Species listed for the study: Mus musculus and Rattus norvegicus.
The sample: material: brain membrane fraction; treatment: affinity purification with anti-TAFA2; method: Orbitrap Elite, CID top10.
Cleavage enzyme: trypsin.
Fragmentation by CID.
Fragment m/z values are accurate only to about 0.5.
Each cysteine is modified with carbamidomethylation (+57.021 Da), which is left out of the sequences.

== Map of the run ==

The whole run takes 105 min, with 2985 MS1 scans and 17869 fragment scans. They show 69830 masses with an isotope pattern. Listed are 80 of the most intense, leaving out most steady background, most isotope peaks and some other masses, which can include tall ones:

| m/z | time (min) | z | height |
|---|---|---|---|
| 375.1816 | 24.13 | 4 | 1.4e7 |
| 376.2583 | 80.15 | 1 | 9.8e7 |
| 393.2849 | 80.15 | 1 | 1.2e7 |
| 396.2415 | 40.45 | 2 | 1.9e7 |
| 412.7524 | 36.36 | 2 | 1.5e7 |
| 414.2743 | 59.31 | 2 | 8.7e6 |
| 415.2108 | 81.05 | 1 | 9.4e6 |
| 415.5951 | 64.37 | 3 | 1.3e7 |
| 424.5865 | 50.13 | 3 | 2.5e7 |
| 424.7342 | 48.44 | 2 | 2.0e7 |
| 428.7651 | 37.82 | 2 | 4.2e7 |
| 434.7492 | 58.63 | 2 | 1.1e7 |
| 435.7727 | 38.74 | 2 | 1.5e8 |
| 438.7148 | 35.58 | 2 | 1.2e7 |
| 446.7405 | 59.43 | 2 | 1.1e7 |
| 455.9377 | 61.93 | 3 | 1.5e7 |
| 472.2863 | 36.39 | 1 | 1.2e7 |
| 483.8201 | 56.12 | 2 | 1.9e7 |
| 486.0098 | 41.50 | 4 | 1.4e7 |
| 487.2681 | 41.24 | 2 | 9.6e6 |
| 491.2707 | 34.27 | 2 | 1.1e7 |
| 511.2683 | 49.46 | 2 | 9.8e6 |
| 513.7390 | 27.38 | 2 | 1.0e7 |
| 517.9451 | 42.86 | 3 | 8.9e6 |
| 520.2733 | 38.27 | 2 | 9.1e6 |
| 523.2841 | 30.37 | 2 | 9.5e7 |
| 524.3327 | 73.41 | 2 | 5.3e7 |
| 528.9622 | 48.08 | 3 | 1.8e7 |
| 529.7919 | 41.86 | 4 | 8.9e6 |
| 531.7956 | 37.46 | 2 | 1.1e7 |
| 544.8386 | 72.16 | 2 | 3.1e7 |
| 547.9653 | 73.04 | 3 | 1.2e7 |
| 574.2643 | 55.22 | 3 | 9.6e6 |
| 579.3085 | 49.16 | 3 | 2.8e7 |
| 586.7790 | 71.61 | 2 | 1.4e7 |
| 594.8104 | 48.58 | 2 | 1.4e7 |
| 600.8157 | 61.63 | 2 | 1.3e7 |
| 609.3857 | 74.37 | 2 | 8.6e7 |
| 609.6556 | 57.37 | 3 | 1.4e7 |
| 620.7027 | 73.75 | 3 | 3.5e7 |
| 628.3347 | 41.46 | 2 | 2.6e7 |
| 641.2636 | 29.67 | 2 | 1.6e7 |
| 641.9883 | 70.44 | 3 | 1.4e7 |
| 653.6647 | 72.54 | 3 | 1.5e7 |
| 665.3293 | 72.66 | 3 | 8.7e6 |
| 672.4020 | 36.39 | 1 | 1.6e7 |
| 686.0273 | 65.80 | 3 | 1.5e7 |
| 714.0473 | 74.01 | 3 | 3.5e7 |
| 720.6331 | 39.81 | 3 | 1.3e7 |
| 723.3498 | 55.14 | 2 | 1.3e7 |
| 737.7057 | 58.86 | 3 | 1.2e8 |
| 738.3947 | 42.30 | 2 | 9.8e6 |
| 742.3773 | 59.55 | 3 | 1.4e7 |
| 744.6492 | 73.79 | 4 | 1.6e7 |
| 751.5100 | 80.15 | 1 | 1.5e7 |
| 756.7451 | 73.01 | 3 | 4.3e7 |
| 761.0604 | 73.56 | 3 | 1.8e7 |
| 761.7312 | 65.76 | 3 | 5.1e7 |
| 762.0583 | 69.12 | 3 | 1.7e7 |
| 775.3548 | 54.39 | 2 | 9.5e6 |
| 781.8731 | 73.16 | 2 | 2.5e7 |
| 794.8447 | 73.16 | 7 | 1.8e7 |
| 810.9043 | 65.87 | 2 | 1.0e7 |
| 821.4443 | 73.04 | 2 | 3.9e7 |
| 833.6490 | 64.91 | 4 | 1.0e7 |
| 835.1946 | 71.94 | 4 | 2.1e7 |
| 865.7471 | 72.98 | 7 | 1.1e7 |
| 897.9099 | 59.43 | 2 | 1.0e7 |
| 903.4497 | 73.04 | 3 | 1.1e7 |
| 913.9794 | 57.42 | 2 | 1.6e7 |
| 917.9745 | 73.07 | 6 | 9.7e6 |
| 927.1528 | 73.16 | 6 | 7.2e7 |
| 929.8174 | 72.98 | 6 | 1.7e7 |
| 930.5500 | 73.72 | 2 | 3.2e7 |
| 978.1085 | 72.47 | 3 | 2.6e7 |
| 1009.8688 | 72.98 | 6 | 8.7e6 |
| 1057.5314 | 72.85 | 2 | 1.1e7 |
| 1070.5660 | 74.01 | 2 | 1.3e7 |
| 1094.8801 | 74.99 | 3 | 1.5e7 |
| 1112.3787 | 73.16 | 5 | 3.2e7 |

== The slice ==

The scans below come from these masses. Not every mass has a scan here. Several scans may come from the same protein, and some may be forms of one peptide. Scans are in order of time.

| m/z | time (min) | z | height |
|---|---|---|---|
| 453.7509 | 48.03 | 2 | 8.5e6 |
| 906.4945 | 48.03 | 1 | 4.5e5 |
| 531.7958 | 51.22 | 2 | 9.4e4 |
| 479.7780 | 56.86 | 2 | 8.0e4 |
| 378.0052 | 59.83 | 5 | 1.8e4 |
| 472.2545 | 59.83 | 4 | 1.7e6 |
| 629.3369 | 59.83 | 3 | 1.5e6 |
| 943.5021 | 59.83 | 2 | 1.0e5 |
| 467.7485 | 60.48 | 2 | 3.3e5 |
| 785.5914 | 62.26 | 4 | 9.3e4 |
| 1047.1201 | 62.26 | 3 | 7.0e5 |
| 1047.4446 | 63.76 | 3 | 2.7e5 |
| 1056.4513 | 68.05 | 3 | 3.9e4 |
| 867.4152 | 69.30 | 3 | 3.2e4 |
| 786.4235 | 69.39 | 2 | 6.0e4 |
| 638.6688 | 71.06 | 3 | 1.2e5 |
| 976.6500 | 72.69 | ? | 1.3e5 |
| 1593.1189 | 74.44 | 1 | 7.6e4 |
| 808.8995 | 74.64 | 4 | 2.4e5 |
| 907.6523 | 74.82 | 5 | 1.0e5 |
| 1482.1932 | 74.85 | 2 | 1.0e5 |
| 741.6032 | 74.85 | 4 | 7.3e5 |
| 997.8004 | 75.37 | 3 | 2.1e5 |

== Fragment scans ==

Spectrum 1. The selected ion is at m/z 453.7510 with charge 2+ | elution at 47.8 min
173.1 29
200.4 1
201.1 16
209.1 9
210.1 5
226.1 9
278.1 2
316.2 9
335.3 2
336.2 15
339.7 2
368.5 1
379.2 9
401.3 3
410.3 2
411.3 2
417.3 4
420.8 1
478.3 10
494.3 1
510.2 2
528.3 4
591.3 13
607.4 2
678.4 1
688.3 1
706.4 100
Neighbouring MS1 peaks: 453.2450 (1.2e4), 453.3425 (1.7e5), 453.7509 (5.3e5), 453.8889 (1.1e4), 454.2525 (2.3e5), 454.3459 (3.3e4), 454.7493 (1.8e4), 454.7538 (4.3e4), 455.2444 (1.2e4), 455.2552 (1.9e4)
Marked peaks:
278.1 → y2+ +MK
379.2 → y3+ +T
478.3 → y4+ +V
591.3 → y5+ +L
706.4 → y6+ +D
410.3 → y7++ +L
201.1 → b2+ +SL
316.2 → b3+ +D
528.3 → b5+ +LV
688.3 → y6-H2O+
411.3 → b4-H2O+
510.2 → b5-H2O+
173.1 → a2+
Peptide candidates:
* SLDLVTMK, secure

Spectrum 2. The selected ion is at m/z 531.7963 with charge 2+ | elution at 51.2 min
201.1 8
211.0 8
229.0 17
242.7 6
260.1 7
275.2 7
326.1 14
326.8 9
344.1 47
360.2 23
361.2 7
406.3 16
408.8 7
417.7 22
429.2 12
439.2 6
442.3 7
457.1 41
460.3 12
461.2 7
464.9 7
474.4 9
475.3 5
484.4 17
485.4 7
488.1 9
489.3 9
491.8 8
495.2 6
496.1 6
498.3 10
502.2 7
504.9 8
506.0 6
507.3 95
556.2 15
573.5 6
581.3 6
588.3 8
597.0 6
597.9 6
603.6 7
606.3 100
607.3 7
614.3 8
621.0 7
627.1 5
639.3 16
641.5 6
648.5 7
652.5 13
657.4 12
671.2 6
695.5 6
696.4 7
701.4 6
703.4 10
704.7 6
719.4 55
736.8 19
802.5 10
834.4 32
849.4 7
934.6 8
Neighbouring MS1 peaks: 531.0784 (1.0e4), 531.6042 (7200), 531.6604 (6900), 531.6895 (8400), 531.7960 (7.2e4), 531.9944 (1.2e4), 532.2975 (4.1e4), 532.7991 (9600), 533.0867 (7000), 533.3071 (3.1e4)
Marked peaks:
275.2 → y2+ +KK
406.3 → y3+ +M
507.3 → y4+ +T
606.3 → y5+ +V
719.4 → y6+ +L
360.2 → y6++
834.4 → y7+ +D
417.7 → y7++
474.4 → y8++ +L
229.0 → b2+ +(+27.99)-SL
344.1 → b3+ +D
457.1 → b4+ +L
556.2 → b5+ +V
657.4 → b6+ +T
489.3 → y4-H2O+
588.3 → y5-H2O+
701.4 → y6-H2O+
211.0 → b2-H2O+
326.1 → b3-H2O+
439.2 → b4-H2O+
639.3 → b6-H2O+
201.1 → a2+
429.2 → a4+
607.3 → y5+ M+1
Peptide candidates:
* (+27.99)-SLDLVTMKK, favoured
* S(+27.99)LDLVTMKK, outside chance

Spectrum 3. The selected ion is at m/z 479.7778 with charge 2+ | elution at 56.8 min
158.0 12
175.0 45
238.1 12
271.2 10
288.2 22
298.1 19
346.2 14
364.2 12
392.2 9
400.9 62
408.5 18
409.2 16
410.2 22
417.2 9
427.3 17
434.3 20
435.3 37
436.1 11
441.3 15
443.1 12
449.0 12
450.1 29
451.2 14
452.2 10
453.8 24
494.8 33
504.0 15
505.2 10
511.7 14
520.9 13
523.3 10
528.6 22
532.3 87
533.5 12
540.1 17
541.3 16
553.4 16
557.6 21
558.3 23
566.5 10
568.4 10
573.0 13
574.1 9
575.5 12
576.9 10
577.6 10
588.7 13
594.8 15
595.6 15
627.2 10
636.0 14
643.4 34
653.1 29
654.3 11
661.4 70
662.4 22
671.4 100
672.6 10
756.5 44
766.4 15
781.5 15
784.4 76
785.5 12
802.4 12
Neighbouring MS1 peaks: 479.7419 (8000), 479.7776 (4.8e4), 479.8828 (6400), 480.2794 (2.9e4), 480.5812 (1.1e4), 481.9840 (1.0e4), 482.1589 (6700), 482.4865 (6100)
Marked peaks:
175.0 → y1+ +R
288.2 → y2+ +I
532.3 → y4+ +ML
661.4 → y5+ +E
298.1 → b2+ +(+27.99)-LR
427.3 → b3+ +E
558.3 → b4+ +M
671.4 → b5+ +L
784.4 → b6+ +I
409.2 → b3-H2O+
410.2 → b3-NH3+
766.4 → b6-H2O+
662.4 → y5+ M+1
672.6 → b5+ M+1
785.5 → b6+ M+1
Peptide candidates:
* (+27.99)-LREMLIR, probable

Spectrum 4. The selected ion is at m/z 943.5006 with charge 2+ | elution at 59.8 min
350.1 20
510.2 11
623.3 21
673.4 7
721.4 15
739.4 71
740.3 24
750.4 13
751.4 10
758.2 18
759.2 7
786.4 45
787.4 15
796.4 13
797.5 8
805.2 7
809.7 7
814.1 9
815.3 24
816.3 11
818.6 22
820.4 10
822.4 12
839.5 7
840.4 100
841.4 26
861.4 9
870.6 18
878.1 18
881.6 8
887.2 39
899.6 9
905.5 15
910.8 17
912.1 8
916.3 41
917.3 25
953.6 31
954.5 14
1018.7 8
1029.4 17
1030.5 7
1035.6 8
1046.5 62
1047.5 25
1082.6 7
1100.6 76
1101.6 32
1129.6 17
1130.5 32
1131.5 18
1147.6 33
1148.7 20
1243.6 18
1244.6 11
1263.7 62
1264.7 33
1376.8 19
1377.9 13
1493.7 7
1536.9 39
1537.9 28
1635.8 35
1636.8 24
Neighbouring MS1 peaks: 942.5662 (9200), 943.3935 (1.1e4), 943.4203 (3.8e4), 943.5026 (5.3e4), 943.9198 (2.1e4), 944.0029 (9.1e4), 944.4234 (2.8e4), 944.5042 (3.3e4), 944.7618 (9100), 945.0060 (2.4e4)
Marked peaks:
739.4 → y7+
840.4 → y8+ +T
953.6 → y9+ +I
1100.6 → y10+ +F
1263.7 → y11+ +Y
1376.8 → y12+ +L
1536.9 → y13+ +C
1635.8 → y14+ +V
818.6 → y14++
887.2 → y15++ +H
350.1 → b3+ +IHV
510.2 → b4+ +C
623.3 → b5+ +L
786.4 → b6+ +Y
1046.5 → b8+ +FI
1147.6 → b9+ +T
673.4 → b11++ +PT
814.1 → b14++ +GHS
870.6 → b15++ +L
721.4 → y7-H2O+
822.4 → y8-H2O+
1082.6 → y10-H2O+
809.7 → y14-H2O++
878.1 → y15-H2O++
1129.6 → b9-H2O+
905.5 → a7+
740.3 → y7+ M+1
787.4 → b6+ M+1
841.4 → y8+ M+1
954.5 → y9+ M+1
1047.5 → b8+ M+1
1101.6 → y10+ M+1
1148.7 → b9+ M+1
1264.7 → y11+ M+1
1377.9 → y12+ M+1
1537.9 → y13+ M+1
1636.8 → y14+ M+1
Peptide candidates:
* IHVCLYFITPTGHSLK, secure

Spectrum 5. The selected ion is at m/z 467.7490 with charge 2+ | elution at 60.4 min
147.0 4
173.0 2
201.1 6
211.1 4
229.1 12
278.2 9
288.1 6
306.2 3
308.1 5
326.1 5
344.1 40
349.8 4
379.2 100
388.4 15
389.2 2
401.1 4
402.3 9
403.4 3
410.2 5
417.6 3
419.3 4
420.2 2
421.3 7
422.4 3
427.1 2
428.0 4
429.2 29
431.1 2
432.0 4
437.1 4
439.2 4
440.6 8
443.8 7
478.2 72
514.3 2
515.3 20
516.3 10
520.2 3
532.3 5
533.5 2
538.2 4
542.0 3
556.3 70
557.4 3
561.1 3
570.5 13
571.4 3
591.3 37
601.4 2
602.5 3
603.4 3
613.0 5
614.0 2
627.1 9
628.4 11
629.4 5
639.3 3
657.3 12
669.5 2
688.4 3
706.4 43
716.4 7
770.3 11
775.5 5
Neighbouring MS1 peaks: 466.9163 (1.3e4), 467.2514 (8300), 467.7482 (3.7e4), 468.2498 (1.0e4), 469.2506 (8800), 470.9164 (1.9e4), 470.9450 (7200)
Compared with scan 1, this peptide measures about 28.00 Da heavier. The peaks in common include that scan's y2+, y3+, y4+, y5+ and y6+. Moved by the same mass: that scan's b2+ to 229.1, b3+ to 344.1, b5+ to 556.3.
Marked peaks:
147.0 → y1+ +K
278.2 → y2+ +M
379.2 → y3+ +T
478.2 → y4+ +V
591.3 → y5+ +L
706.4 → y6+ +D
229.1 → b2+ +(+27.99)-SL
344.1 → b3+ +D
556.3 → b5+ +LV
657.3 → b6+ +T
688.4 → y6-H2O+
211.1 → b2-H2O+
326.1 → b3-H2O+
439.2 → b4-H2O+
538.2 → b5-H2O+
639.3 → b6-H2O+
770.3 → b7-H2O+
201.1 → a2+
429.2 → a4+
557.4 → b5+ M+1
Peptide candidates:
* (+27.99)-SLDLVTMK, uncertain
* S(+27.99)LDLVTMK, outside chance

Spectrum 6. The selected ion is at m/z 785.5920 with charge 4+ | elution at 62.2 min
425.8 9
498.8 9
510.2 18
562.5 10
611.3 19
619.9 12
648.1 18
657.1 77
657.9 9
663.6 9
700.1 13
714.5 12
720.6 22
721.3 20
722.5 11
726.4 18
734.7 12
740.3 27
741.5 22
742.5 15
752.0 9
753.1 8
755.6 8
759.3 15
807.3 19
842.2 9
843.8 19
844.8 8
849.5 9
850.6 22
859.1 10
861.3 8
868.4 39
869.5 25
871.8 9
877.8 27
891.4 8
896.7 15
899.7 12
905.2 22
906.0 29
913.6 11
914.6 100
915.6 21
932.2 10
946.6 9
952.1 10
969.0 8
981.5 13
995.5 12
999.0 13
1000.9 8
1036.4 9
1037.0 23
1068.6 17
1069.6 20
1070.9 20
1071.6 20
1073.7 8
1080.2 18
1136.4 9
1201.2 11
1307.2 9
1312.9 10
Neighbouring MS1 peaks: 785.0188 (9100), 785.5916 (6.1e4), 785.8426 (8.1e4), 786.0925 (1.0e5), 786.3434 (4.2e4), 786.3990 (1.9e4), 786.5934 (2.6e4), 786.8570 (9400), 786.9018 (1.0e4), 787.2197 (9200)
Marked peaks:
510.2 → y4+
611.3 → y5+ +T
740.3 → y6+ +E
868.4 → y7+ +Q
981.5 → y8+ +L
1068.6 → y9+ +S
657.1 → y11++ +PF
562.5 → b9++
619.9 → b10++ +D
807.3 → b14++
914.6 → b16++ +SQ
1036.4 → b18++ +PF
1136.4 → b20++ +SL
1000.9 → y18-NH3++
850.6 → y15++ or b15++
869.5 → y7+ M+1
Peptide candidates:
* CKLEEMGFQDSDGDSQPFSLQETYEAK, secure

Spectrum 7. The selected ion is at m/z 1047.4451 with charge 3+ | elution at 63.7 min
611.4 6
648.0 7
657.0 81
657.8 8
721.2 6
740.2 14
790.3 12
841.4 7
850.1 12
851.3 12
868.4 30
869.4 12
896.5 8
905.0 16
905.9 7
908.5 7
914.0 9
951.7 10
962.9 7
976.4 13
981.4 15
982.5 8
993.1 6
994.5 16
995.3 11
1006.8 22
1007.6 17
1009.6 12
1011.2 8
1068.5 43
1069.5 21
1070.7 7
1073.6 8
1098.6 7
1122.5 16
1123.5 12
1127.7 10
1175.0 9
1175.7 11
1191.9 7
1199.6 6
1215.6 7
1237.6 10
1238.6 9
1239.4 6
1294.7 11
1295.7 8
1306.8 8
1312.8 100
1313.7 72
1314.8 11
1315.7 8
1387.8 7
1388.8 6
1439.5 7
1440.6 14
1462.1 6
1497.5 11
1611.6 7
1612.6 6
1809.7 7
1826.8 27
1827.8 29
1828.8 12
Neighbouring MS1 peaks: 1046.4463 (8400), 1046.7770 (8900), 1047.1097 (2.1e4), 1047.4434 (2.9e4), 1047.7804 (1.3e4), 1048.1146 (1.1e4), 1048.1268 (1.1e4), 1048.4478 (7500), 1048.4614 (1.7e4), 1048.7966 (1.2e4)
Marked peaks:
611.4 → y5+
869.4 → y7+ +Q(+0.98)E
1069.5 → y9+ +SL
908.5 → y16++
951.7 → y17++ +S
1009.6 → y18++ +D
1073.6 → y19++ +Q
1175.7 → y21++ +GF
1440.6 → b12+
1612.6 → b14+ +GD
962.9 → b17++ +SQP
1462.1 → b25++
841.4 → b15-H2O++
1809.7 → b16-H2O+
1127.7 → b20-H2O++
1191.9 → b21-H2O++
1497.5 → b13+ or b26++
Peptide candidates:
* CKLEEMGFQDSDGDSQPFSLQ(+0.98)ETYEAK, uncertain
* CKLEEMGFQDSDGDSQ(+0.98)PFSLQETYEAK, uncertain

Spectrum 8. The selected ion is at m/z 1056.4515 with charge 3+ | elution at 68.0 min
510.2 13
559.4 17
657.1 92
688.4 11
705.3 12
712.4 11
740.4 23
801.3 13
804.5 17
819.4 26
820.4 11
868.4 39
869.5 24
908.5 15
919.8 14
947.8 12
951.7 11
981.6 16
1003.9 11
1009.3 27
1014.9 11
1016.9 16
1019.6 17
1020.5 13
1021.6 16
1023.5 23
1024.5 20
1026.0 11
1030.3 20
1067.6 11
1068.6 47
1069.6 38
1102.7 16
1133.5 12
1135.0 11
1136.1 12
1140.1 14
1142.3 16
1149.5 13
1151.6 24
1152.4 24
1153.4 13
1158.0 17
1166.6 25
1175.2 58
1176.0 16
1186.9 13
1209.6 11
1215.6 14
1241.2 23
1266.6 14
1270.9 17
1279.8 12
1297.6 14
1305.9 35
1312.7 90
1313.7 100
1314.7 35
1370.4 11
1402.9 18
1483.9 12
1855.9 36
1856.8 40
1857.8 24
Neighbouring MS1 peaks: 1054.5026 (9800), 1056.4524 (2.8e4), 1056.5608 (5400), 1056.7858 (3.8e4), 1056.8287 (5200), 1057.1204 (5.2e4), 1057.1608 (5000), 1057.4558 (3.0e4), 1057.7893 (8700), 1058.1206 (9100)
Against scan 6, this peptide measures about 27.99 Da heavier. Recurring here: that scan's y4+, y6+, y7+, y8+, y9+ and y11++.
Marked peaks:
510.2 → y4+
740.4 → y6+ +ET
868.4 → y7+ +Q
981.6 → y8+ +L
1068.6 → y9+ +S
1215.6 → y10+ +F
1312.7 → y11+ +P
657.1 → y11++
951.7 → y17++
1009.3 → y18++ +D
1175.2 → y21++ +GFQ
559.4 → b4+
688.4 → b5+ +E
819.4 → b6+ +M
1023.5 → b8+ +GF
1151.6 → b9+ +Q
1266.6 → b10+ +D
1855.9 → b16+
801.3 → b6-H2O+
820.4 → b6+ M+1
869.5 → y7+ M+1
1069.6 → y9+ M+1
1856.8 → b16+ M+1
Peptide candidates:
* (+27.99)-CKLEEMGFQDSDGDSQPFSLQETYEAK, favoured
* CK(+27.99)LEEMGFQDSDGDSQPFSLQETYEAK, outside chance

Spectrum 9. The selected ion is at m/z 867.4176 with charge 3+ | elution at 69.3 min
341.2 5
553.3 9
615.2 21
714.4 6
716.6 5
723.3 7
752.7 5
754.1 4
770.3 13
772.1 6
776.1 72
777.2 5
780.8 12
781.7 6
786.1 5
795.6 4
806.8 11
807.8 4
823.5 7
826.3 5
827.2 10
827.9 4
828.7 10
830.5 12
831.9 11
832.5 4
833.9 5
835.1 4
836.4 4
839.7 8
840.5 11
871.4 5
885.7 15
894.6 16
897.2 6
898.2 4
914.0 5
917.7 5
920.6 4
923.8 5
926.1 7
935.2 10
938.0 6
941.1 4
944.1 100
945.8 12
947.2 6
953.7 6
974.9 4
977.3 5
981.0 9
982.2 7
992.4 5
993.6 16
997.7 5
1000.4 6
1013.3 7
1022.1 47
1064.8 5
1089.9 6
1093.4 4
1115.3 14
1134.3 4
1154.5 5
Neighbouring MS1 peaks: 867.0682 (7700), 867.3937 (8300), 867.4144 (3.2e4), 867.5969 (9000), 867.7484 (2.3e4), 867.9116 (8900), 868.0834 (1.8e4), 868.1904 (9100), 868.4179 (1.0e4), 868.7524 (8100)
Marked peaks:
780.8 → y12++
894.6 → y14++ +QV
944.1 → y15++ +V
993.6 → y16++ +V
1022.1 → y17++ +G
1115.3 → y18++ +W
776.1 → y19+++ +P
615.2 → b5+
714.4 → b6+ +V
832.5 → b14++
885.7 → y14-H2O++
935.2 → y15-H2O++
830.5 → y13++ or y20+++
Peptide candidates:
* (-17.03)-QYPWGVVQVENENHCDFVKLR, secure

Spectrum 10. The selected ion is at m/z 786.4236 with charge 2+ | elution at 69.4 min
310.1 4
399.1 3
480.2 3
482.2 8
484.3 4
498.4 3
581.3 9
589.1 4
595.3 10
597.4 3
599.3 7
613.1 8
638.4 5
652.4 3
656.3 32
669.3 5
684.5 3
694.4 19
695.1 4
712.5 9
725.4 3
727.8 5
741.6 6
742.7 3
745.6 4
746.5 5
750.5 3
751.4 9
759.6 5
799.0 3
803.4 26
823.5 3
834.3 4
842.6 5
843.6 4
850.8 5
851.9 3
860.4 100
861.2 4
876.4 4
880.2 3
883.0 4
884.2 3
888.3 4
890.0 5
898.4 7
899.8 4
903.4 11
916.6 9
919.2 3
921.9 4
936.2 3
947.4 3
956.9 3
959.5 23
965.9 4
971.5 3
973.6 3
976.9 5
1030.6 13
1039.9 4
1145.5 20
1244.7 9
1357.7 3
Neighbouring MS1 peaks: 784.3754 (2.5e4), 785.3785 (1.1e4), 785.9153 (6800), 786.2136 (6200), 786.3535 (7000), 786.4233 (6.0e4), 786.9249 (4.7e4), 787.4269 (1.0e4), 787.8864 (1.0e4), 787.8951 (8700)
Marked peaks:
599.3 → y5+
656.3 → y6+ +G
803.4 → y7+ +F
860.4 → y8+ +G
959.5 → y9+ +V
480.2 → y9++
1030.6 → y10+ +A
1145.5 → y11+ +D
1244.7 → y12+ +V
1357.7 → y13+ +I
712.5 → b7+
916.6 → b9+ +GF
973.6 → b10+ +G
484.3 → y4-H2O+
581.3 → y5-H2O+
310.1 → b3-H2O+
595.3 → b6-H2O+
694.4 → b7-H2O+
751.4 → b8-H2O+
898.4 → b9-H2O+
861.2 → y8+ M+1
Peptide candidates:
* LTIVDAVGFGD(-18.01)QINK, favoured

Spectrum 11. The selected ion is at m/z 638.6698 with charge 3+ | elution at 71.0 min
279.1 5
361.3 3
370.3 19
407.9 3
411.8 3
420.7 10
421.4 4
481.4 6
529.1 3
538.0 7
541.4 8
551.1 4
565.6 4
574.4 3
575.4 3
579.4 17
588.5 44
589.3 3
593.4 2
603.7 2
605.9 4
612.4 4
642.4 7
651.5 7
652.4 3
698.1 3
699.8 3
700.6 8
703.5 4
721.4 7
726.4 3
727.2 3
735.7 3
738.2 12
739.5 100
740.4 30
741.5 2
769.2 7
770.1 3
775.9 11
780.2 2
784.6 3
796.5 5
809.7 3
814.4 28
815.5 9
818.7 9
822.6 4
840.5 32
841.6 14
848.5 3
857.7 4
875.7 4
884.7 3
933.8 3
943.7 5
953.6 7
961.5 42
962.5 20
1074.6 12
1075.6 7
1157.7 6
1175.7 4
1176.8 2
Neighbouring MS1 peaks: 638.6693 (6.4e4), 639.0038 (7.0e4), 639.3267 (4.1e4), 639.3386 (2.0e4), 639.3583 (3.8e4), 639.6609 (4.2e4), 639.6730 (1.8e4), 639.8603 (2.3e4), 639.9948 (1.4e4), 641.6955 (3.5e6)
Relative to scan 4, this peptide measures about 28.00 Da heavier. The peaks in common include that scan's y7+, y8+, y9+ and y14++. Moved by the same mass, divided by the ion's charge: scan 4's b5+ to 651.5, b6+ to 814.4, b8+ to 1074.6, b9+ to 1175.7, b15++ to 884.7.
Marked peaks:
541.4 → y5+
642.4 → y6+ +T
739.5 → y7+ +P
370.3 → y7++
840.5 → y8+ +T
420.7 → y8++
953.6 → y9+ +I
818.7 → y14++
279.1 → b2+ +(+27.99)-IH
651.5 → b5+ +VCL
814.4 → b6+ +Y
961.5 → b7+ +F
1074.6 → b8+ +I
538.0 → b8++
1175.7 → b9+ +T
588.5 → b9++
784.6 → b13++
884.7 → b15++ +SL
721.4 → y7-H2O+
1157.7 → b9-H2O+
579.4 → b9-H2O++
775.9 → b13-H2O++ or b13-NH3++
652.4 → b5+ M+1
740.4 → y7+ M+1
815.5 → b6+ M+1
841.6 → y8+ M+1
962.5 → b7+ M+1
1075.6 → b8+ M+1
1176.8 → b9+ M+1
Peptide candidates:
* (+27.99)-IHVCLYFITPTGHSLK, probable

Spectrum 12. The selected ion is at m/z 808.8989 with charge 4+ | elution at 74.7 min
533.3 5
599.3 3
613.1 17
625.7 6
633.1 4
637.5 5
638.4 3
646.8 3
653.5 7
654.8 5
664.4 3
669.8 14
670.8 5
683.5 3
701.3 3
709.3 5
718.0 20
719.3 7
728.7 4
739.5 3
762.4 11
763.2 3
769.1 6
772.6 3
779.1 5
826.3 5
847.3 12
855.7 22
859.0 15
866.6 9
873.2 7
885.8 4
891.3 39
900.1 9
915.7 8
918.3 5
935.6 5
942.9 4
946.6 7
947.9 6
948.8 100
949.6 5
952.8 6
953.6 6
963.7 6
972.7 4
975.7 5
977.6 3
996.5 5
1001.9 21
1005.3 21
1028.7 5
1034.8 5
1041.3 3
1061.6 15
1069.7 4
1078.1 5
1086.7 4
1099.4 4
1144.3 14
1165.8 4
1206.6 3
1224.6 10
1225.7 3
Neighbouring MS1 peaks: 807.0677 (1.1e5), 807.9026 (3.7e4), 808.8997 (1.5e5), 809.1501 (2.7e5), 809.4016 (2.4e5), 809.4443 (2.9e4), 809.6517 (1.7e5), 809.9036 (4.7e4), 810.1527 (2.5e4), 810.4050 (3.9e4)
Marked peaks:
915.7 → y7+
1028.7 → y8+ +L
855.7 → y13++
891.3 → y14++ +A
948.8 → y15++ +D
1005.3 → y16++ +I
1086.7 → y17++ +Y
1144.3 → y18++ +D
866.6 → y21+++ +PIV
1001.9 → y24+++ +SYR
946.6 → b8+
1061.6 → b9+ +D
1224.6 → b10+ +Y
613.1 → b10++
669.8 → b11++ +I
762.4 → b13++ +DA
900.1 → b15++ +QF
718.0 → y11++ or b12-H2O++
1225.7 → b10+ M+1
Peptide candidates:
* DDSYRPIVDYIDAQFENYLQEELKIR, secure

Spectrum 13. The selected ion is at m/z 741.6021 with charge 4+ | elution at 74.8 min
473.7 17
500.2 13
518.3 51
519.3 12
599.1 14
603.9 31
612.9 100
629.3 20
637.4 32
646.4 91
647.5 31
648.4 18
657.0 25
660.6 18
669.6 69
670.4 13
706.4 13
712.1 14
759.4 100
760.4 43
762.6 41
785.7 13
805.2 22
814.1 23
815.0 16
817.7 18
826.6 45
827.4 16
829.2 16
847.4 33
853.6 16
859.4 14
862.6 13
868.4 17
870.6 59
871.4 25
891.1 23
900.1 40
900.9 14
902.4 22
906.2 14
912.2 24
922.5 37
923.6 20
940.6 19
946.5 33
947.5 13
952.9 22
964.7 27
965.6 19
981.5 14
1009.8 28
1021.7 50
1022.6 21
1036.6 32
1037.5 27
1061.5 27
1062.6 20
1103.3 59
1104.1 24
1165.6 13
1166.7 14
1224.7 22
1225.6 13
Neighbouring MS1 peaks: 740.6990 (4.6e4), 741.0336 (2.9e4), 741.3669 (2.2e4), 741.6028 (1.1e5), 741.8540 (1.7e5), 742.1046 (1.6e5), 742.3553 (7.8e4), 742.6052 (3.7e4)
Relative to scan 12, the neutral mass is about 269.19 Da lighter. Recurring here: scan 12's b8+, b9+, b10+, b10++, b11++, b13++ and b15++. Moved by the same mass, divided by the ion's charge: that scan's y7+ to 646.4 (y5+ here), y8+ to 759.4 (y6+ here), y15++ to 814.1 (y13++ here), y16++ to 870.6 (y14++ here), y18++ to 1009.8 (y16++ here).
Marked peaks:
518.3 → y4+
646.4 → y5+ +Q
759.4 → y6+ +L
922.5 → y7+ +Y
1036.6 → y8+ +N
1165.6 → y9+ +E
657.0 → y10++ +F
814.1 → y13++ +DAQ
870.6 → y14++ +I
1009.8 → y16++ +DY
637.4 → b5+
847.4 → b7+ +PI
946.5 → b8+ +V
1061.5 → b9+ +D
1224.7 → b10+ +Y
612.9 → b10++
669.6 → b11++ +I
762.6 → b13++ +DA
826.6 → b14++ +Q
900.1 → b15++ +F
964.7 → b16++ +E
1021.7 → b17++ +N
1103.3 → b18++ +Y
629.3 → y5-NH3+
891.1 → b15-H2O++
706.4 → a6+
519.3 → y4+ M+1
647.5 → y5+ M+1
760.4 → y6+ M+1
923.6 → y7+ M+1
947.5 → b8+ M+1
1062.6 → b9+ M+1
1225.6 → b10+ M+1
Peptide candidates:
* DDSYRPIVDYIDAQFENYLQEELK, secure

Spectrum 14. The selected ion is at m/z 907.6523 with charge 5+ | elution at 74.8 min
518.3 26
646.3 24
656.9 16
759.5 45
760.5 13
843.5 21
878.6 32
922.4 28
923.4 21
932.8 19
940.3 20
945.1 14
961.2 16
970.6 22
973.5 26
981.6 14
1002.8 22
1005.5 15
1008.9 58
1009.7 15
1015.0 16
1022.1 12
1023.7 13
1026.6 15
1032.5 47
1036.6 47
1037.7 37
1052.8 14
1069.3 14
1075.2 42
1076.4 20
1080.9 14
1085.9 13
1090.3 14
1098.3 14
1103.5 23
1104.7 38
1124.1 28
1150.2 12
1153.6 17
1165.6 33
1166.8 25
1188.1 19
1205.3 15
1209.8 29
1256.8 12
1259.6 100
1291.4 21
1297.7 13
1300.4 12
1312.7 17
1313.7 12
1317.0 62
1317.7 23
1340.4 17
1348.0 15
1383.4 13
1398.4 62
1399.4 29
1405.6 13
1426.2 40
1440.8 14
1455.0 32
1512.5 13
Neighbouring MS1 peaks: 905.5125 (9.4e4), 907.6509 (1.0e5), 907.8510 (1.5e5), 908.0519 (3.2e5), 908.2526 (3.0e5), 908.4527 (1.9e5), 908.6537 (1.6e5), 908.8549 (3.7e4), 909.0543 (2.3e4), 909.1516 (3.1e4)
Against scan 13, this peptide measures about 1570.85 Da heavier. The peaks in common include that scan's y4+, y5+, y6+, y7+, y8+, y9+ and y10++. Moved by the same mass, divided by the ion's charge: scan 13's b10++ to 1398.4 (b25++ here), b11++ to 1455.0 (b26++ here).
Marked peaks:
518.3 → y4+
646.3 → y5+ +Q
759.5 → y6+ +L
922.4 → y7+ +Y
1036.6 → y8+ +N
1165.6 → y9+ +E
1312.7 → y10+ +F
656.9 → y10++
973.5 → b10+
945.1 → b18++
1026.6 → b19++ +Y
1104.7 → b20++ +R
1209.8 → b22++ +PI
1317.0 → b24++ +VD
1398.4 → b25++ +Y
932.8 → b25+++
1455.0 → b26++ +I
1512.5 → b27++ +D
1008.9 → b27+++
1032.5 → b28+++ +A
1075.2 → b29+++ +Q
1259.6 → b23++ or b33+++
1440.8 → y37+++ or y11+
760.5 → y6+ M+1
1037.7 → y8+ M+1
1313.7 → y10+ M+1
Peptide candidates:
* LTIVDAVGFGDQINKDDSYRPIVDYIDAQFENYLQEELK, secure

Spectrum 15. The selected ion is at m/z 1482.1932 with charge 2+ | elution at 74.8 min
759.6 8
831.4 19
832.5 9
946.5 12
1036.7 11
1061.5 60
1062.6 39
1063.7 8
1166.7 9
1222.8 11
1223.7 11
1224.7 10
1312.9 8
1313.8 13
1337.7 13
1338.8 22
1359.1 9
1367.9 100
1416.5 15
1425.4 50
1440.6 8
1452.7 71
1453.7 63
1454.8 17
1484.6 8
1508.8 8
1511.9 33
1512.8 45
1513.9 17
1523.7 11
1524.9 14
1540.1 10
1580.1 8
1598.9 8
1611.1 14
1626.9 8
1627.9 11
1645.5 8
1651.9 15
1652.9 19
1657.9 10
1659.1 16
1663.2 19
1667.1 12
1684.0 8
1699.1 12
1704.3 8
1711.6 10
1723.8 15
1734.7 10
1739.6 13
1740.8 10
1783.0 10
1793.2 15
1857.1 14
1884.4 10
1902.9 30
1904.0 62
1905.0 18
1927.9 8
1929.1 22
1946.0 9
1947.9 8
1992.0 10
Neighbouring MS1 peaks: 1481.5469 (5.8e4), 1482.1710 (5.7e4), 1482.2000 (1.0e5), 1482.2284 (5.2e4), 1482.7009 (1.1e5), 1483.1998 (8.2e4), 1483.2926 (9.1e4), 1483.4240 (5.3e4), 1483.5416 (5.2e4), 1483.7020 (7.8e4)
The same neutral mass as scan 13, in a different charge state and at about the same time. Shared peaks include scan 13's b8+, b9+, y6+ and y8+.
Marked peaks:
759.6 → y6+
1036.7 → y8+ +NY
1312.9 → y10+ +FE
1440.6 → y11+ +Q
1511.9 → y12+ +A
1626.9 → y13+ +D
1902.9 → y15+ +YI
946.5 → b8+
1061.5 → b9+ +D
1337.7 → b11+ +YI
1452.7 → b12+ +D
1523.7 → b13+ +A
1651.9 → b14+ +Q
1927.9 → b16+ +FE
1062.6 → b9+ M+1
1453.7 → b12+ M+1
1652.9 → b14+ M+1
Peptide candidates:
* DDSYRPIVDYIDAQFENYLQEELK, probable

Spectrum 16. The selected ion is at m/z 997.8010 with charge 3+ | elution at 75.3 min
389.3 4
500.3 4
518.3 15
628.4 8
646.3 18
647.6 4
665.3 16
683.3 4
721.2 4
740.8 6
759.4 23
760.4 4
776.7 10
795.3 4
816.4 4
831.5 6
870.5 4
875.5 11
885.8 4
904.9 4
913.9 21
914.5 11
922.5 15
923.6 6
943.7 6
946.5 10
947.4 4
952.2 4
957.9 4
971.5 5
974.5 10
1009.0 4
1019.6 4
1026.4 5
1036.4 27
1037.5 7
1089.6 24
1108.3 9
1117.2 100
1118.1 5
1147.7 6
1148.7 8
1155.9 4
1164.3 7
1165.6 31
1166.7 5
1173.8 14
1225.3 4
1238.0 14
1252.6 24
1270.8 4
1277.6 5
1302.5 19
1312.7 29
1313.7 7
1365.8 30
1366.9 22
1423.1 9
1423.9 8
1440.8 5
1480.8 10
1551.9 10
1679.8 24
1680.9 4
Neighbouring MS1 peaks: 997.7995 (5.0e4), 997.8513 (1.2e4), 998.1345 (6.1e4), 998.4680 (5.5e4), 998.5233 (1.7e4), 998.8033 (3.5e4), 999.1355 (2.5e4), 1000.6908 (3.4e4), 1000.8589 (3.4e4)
Relative to scan 13, the neutral mass is about 28.00 Da heavier. Shared peaks include scan 13's y4+, y5+, y6+, y7+, y8+, y9+ and y14++. Moved by the same mass: scan 13's b5+ to 665.3, b7+ to 875.5, b8+ to 974.5, b9+ to 1089.6, b10+ to 1252.6.
Marked peaks:
389.3 → y3+ +ELK
518.3 → y4+ +E
646.3 → y5+ +Q
759.4 → y6+ +L
922.5 → y7+ +Y
1036.4 → y8+ +N
1165.6 → y9+ +E
1312.7 → y10+ +F
1440.8 → y11+ +Q
721.2 → y11++
870.5 → y14++ +IDA
952.2 → y15++ +Y
1164.3 → y19++
665.3 → b5+
875.5 → b7+ +PI
974.5 → b8+ +V
1089.6 → b9+ +D
1252.6 → b10+ +Y
1365.8 → b11+ +I
683.3 → b11++
1480.8 → b12+ +D
740.8 → b12++
1551.9 → b13+ +A
776.7 → b13++
1679.8 → b14+ +Q
913.9 → b15++ +F
1117.2 → b18++ +ENY
1173.8 → b19++ +L
1238.0 → b20++ +Q
1302.5 → b21++ +E
1423.1 → b23++ +EL
500.3 → y4-H2O+
628.4 → y5-H2O+
1019.6 → y8-NH3+
1147.7 → y9-H2O+
1148.7 → y9-NH3+
831.5 → b14-H2O++
1108.3 → b18-H2O++
946.5 → a8+
760.4 → y6+ M+1
923.6 → y7+ M+1
1037.5 → y8+ M+1
1166.7 → y9+ M+1
1313.7 → y10+ M+1
1680.9 → b14+ M+1
Peptide candidates:
* (+27.99)-DDSYRPIVDYIDAQFENYLQEELK, uncertain
* DDS(+27.99)YRPIVDYIDAQFENYLQEELK, outside chance

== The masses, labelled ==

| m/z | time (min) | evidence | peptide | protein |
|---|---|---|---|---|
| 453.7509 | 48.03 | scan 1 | SLDLVTMK | Septin8 (or a close relative) |
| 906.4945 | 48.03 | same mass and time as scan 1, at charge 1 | SLDLVTMK | Septin8 (or a close relative) |
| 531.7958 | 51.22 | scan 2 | (+27.99)-SLDLVTMKK (site uncertain) | Septin8 (or a close relative) |
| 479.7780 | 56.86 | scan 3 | (+27.99)-LREMLIR | Septin8 (or a close relative) |
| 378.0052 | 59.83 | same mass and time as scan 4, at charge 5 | IHVCLYFITPTGHSLK | Septin8 (or a close relative) |
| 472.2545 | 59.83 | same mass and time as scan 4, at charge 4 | IHVCLYFITPTGHSLK | Septin8 (or a close relative) |
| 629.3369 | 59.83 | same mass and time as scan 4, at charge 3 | IHVCLYFITPTGHSLK | Septin8 (or a close relative) |
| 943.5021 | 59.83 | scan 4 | IHVCLYFITPTGHSLK | Septin8 (or a close relative) |
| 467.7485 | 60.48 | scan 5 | (+27.99)-SLDLVTMK (site uncertain) | Septin8 (or a close relative) |
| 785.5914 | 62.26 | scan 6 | CKLEEMGFQDSDGDSQPFSLQETYEAK | Septin8 |
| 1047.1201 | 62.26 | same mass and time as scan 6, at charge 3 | CKLEEMGFQDSDGDSQPFSLQETYEAK | Septin8 |
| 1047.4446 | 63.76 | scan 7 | CKLEEMGFQDSDGDSQPFSLQ(+0.98)ETYEAK (site uncertain) | Septin8 |
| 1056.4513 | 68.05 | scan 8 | (+27.99)-CKLEEMGFQDSDGDSQPFSLQETYEAK (site uncertain) | Septin8 |
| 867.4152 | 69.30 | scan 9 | (-17.03)-QYPWGVVQVENENHCDFVKLR | Septin8 (or a close relative) |
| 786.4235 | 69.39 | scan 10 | LTIVDAVGFGD(-18.01)QINK (uncertain) | Septin8, if the peptide is right |
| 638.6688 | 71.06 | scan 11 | (+27.99)-IHVCLYFITPTGHSLK | Septin8 (or a close relative) |
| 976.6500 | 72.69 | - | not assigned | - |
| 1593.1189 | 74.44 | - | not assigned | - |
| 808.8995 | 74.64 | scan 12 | DDSYRPIVDYIDAQFENYLQEELKIR | Septin8 |
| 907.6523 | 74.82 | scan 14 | LTIVDAVGFGDQINKDDSYRPIVDYIDAQFENYLQEELK | Septin8 |
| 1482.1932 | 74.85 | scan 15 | DDSYRPIVDYIDAQFENYLQEELK | Septin8 |
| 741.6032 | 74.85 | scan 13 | DDSYRPIVDYIDAQFENYLQEELK | Septin8 |
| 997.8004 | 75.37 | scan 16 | (+27.99)-DDSYRPIVDYIDAQFENYLQEELK (uncertain) | Septin8, if the peptide is right |

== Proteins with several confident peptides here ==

- Scans 1, 2, 3, 4, 5, 6, 7, 8, 9, 11, 12, 13, 14 and 15: 9 peptides of Septin-8 (Septin8, Q8CHH9). These scans cover residues 99-139, 150-174, 257-282 and 303-329 of its 429 residues. 5 of the peptides could also come from a close relative. Scans 10 and 16 may belong here too.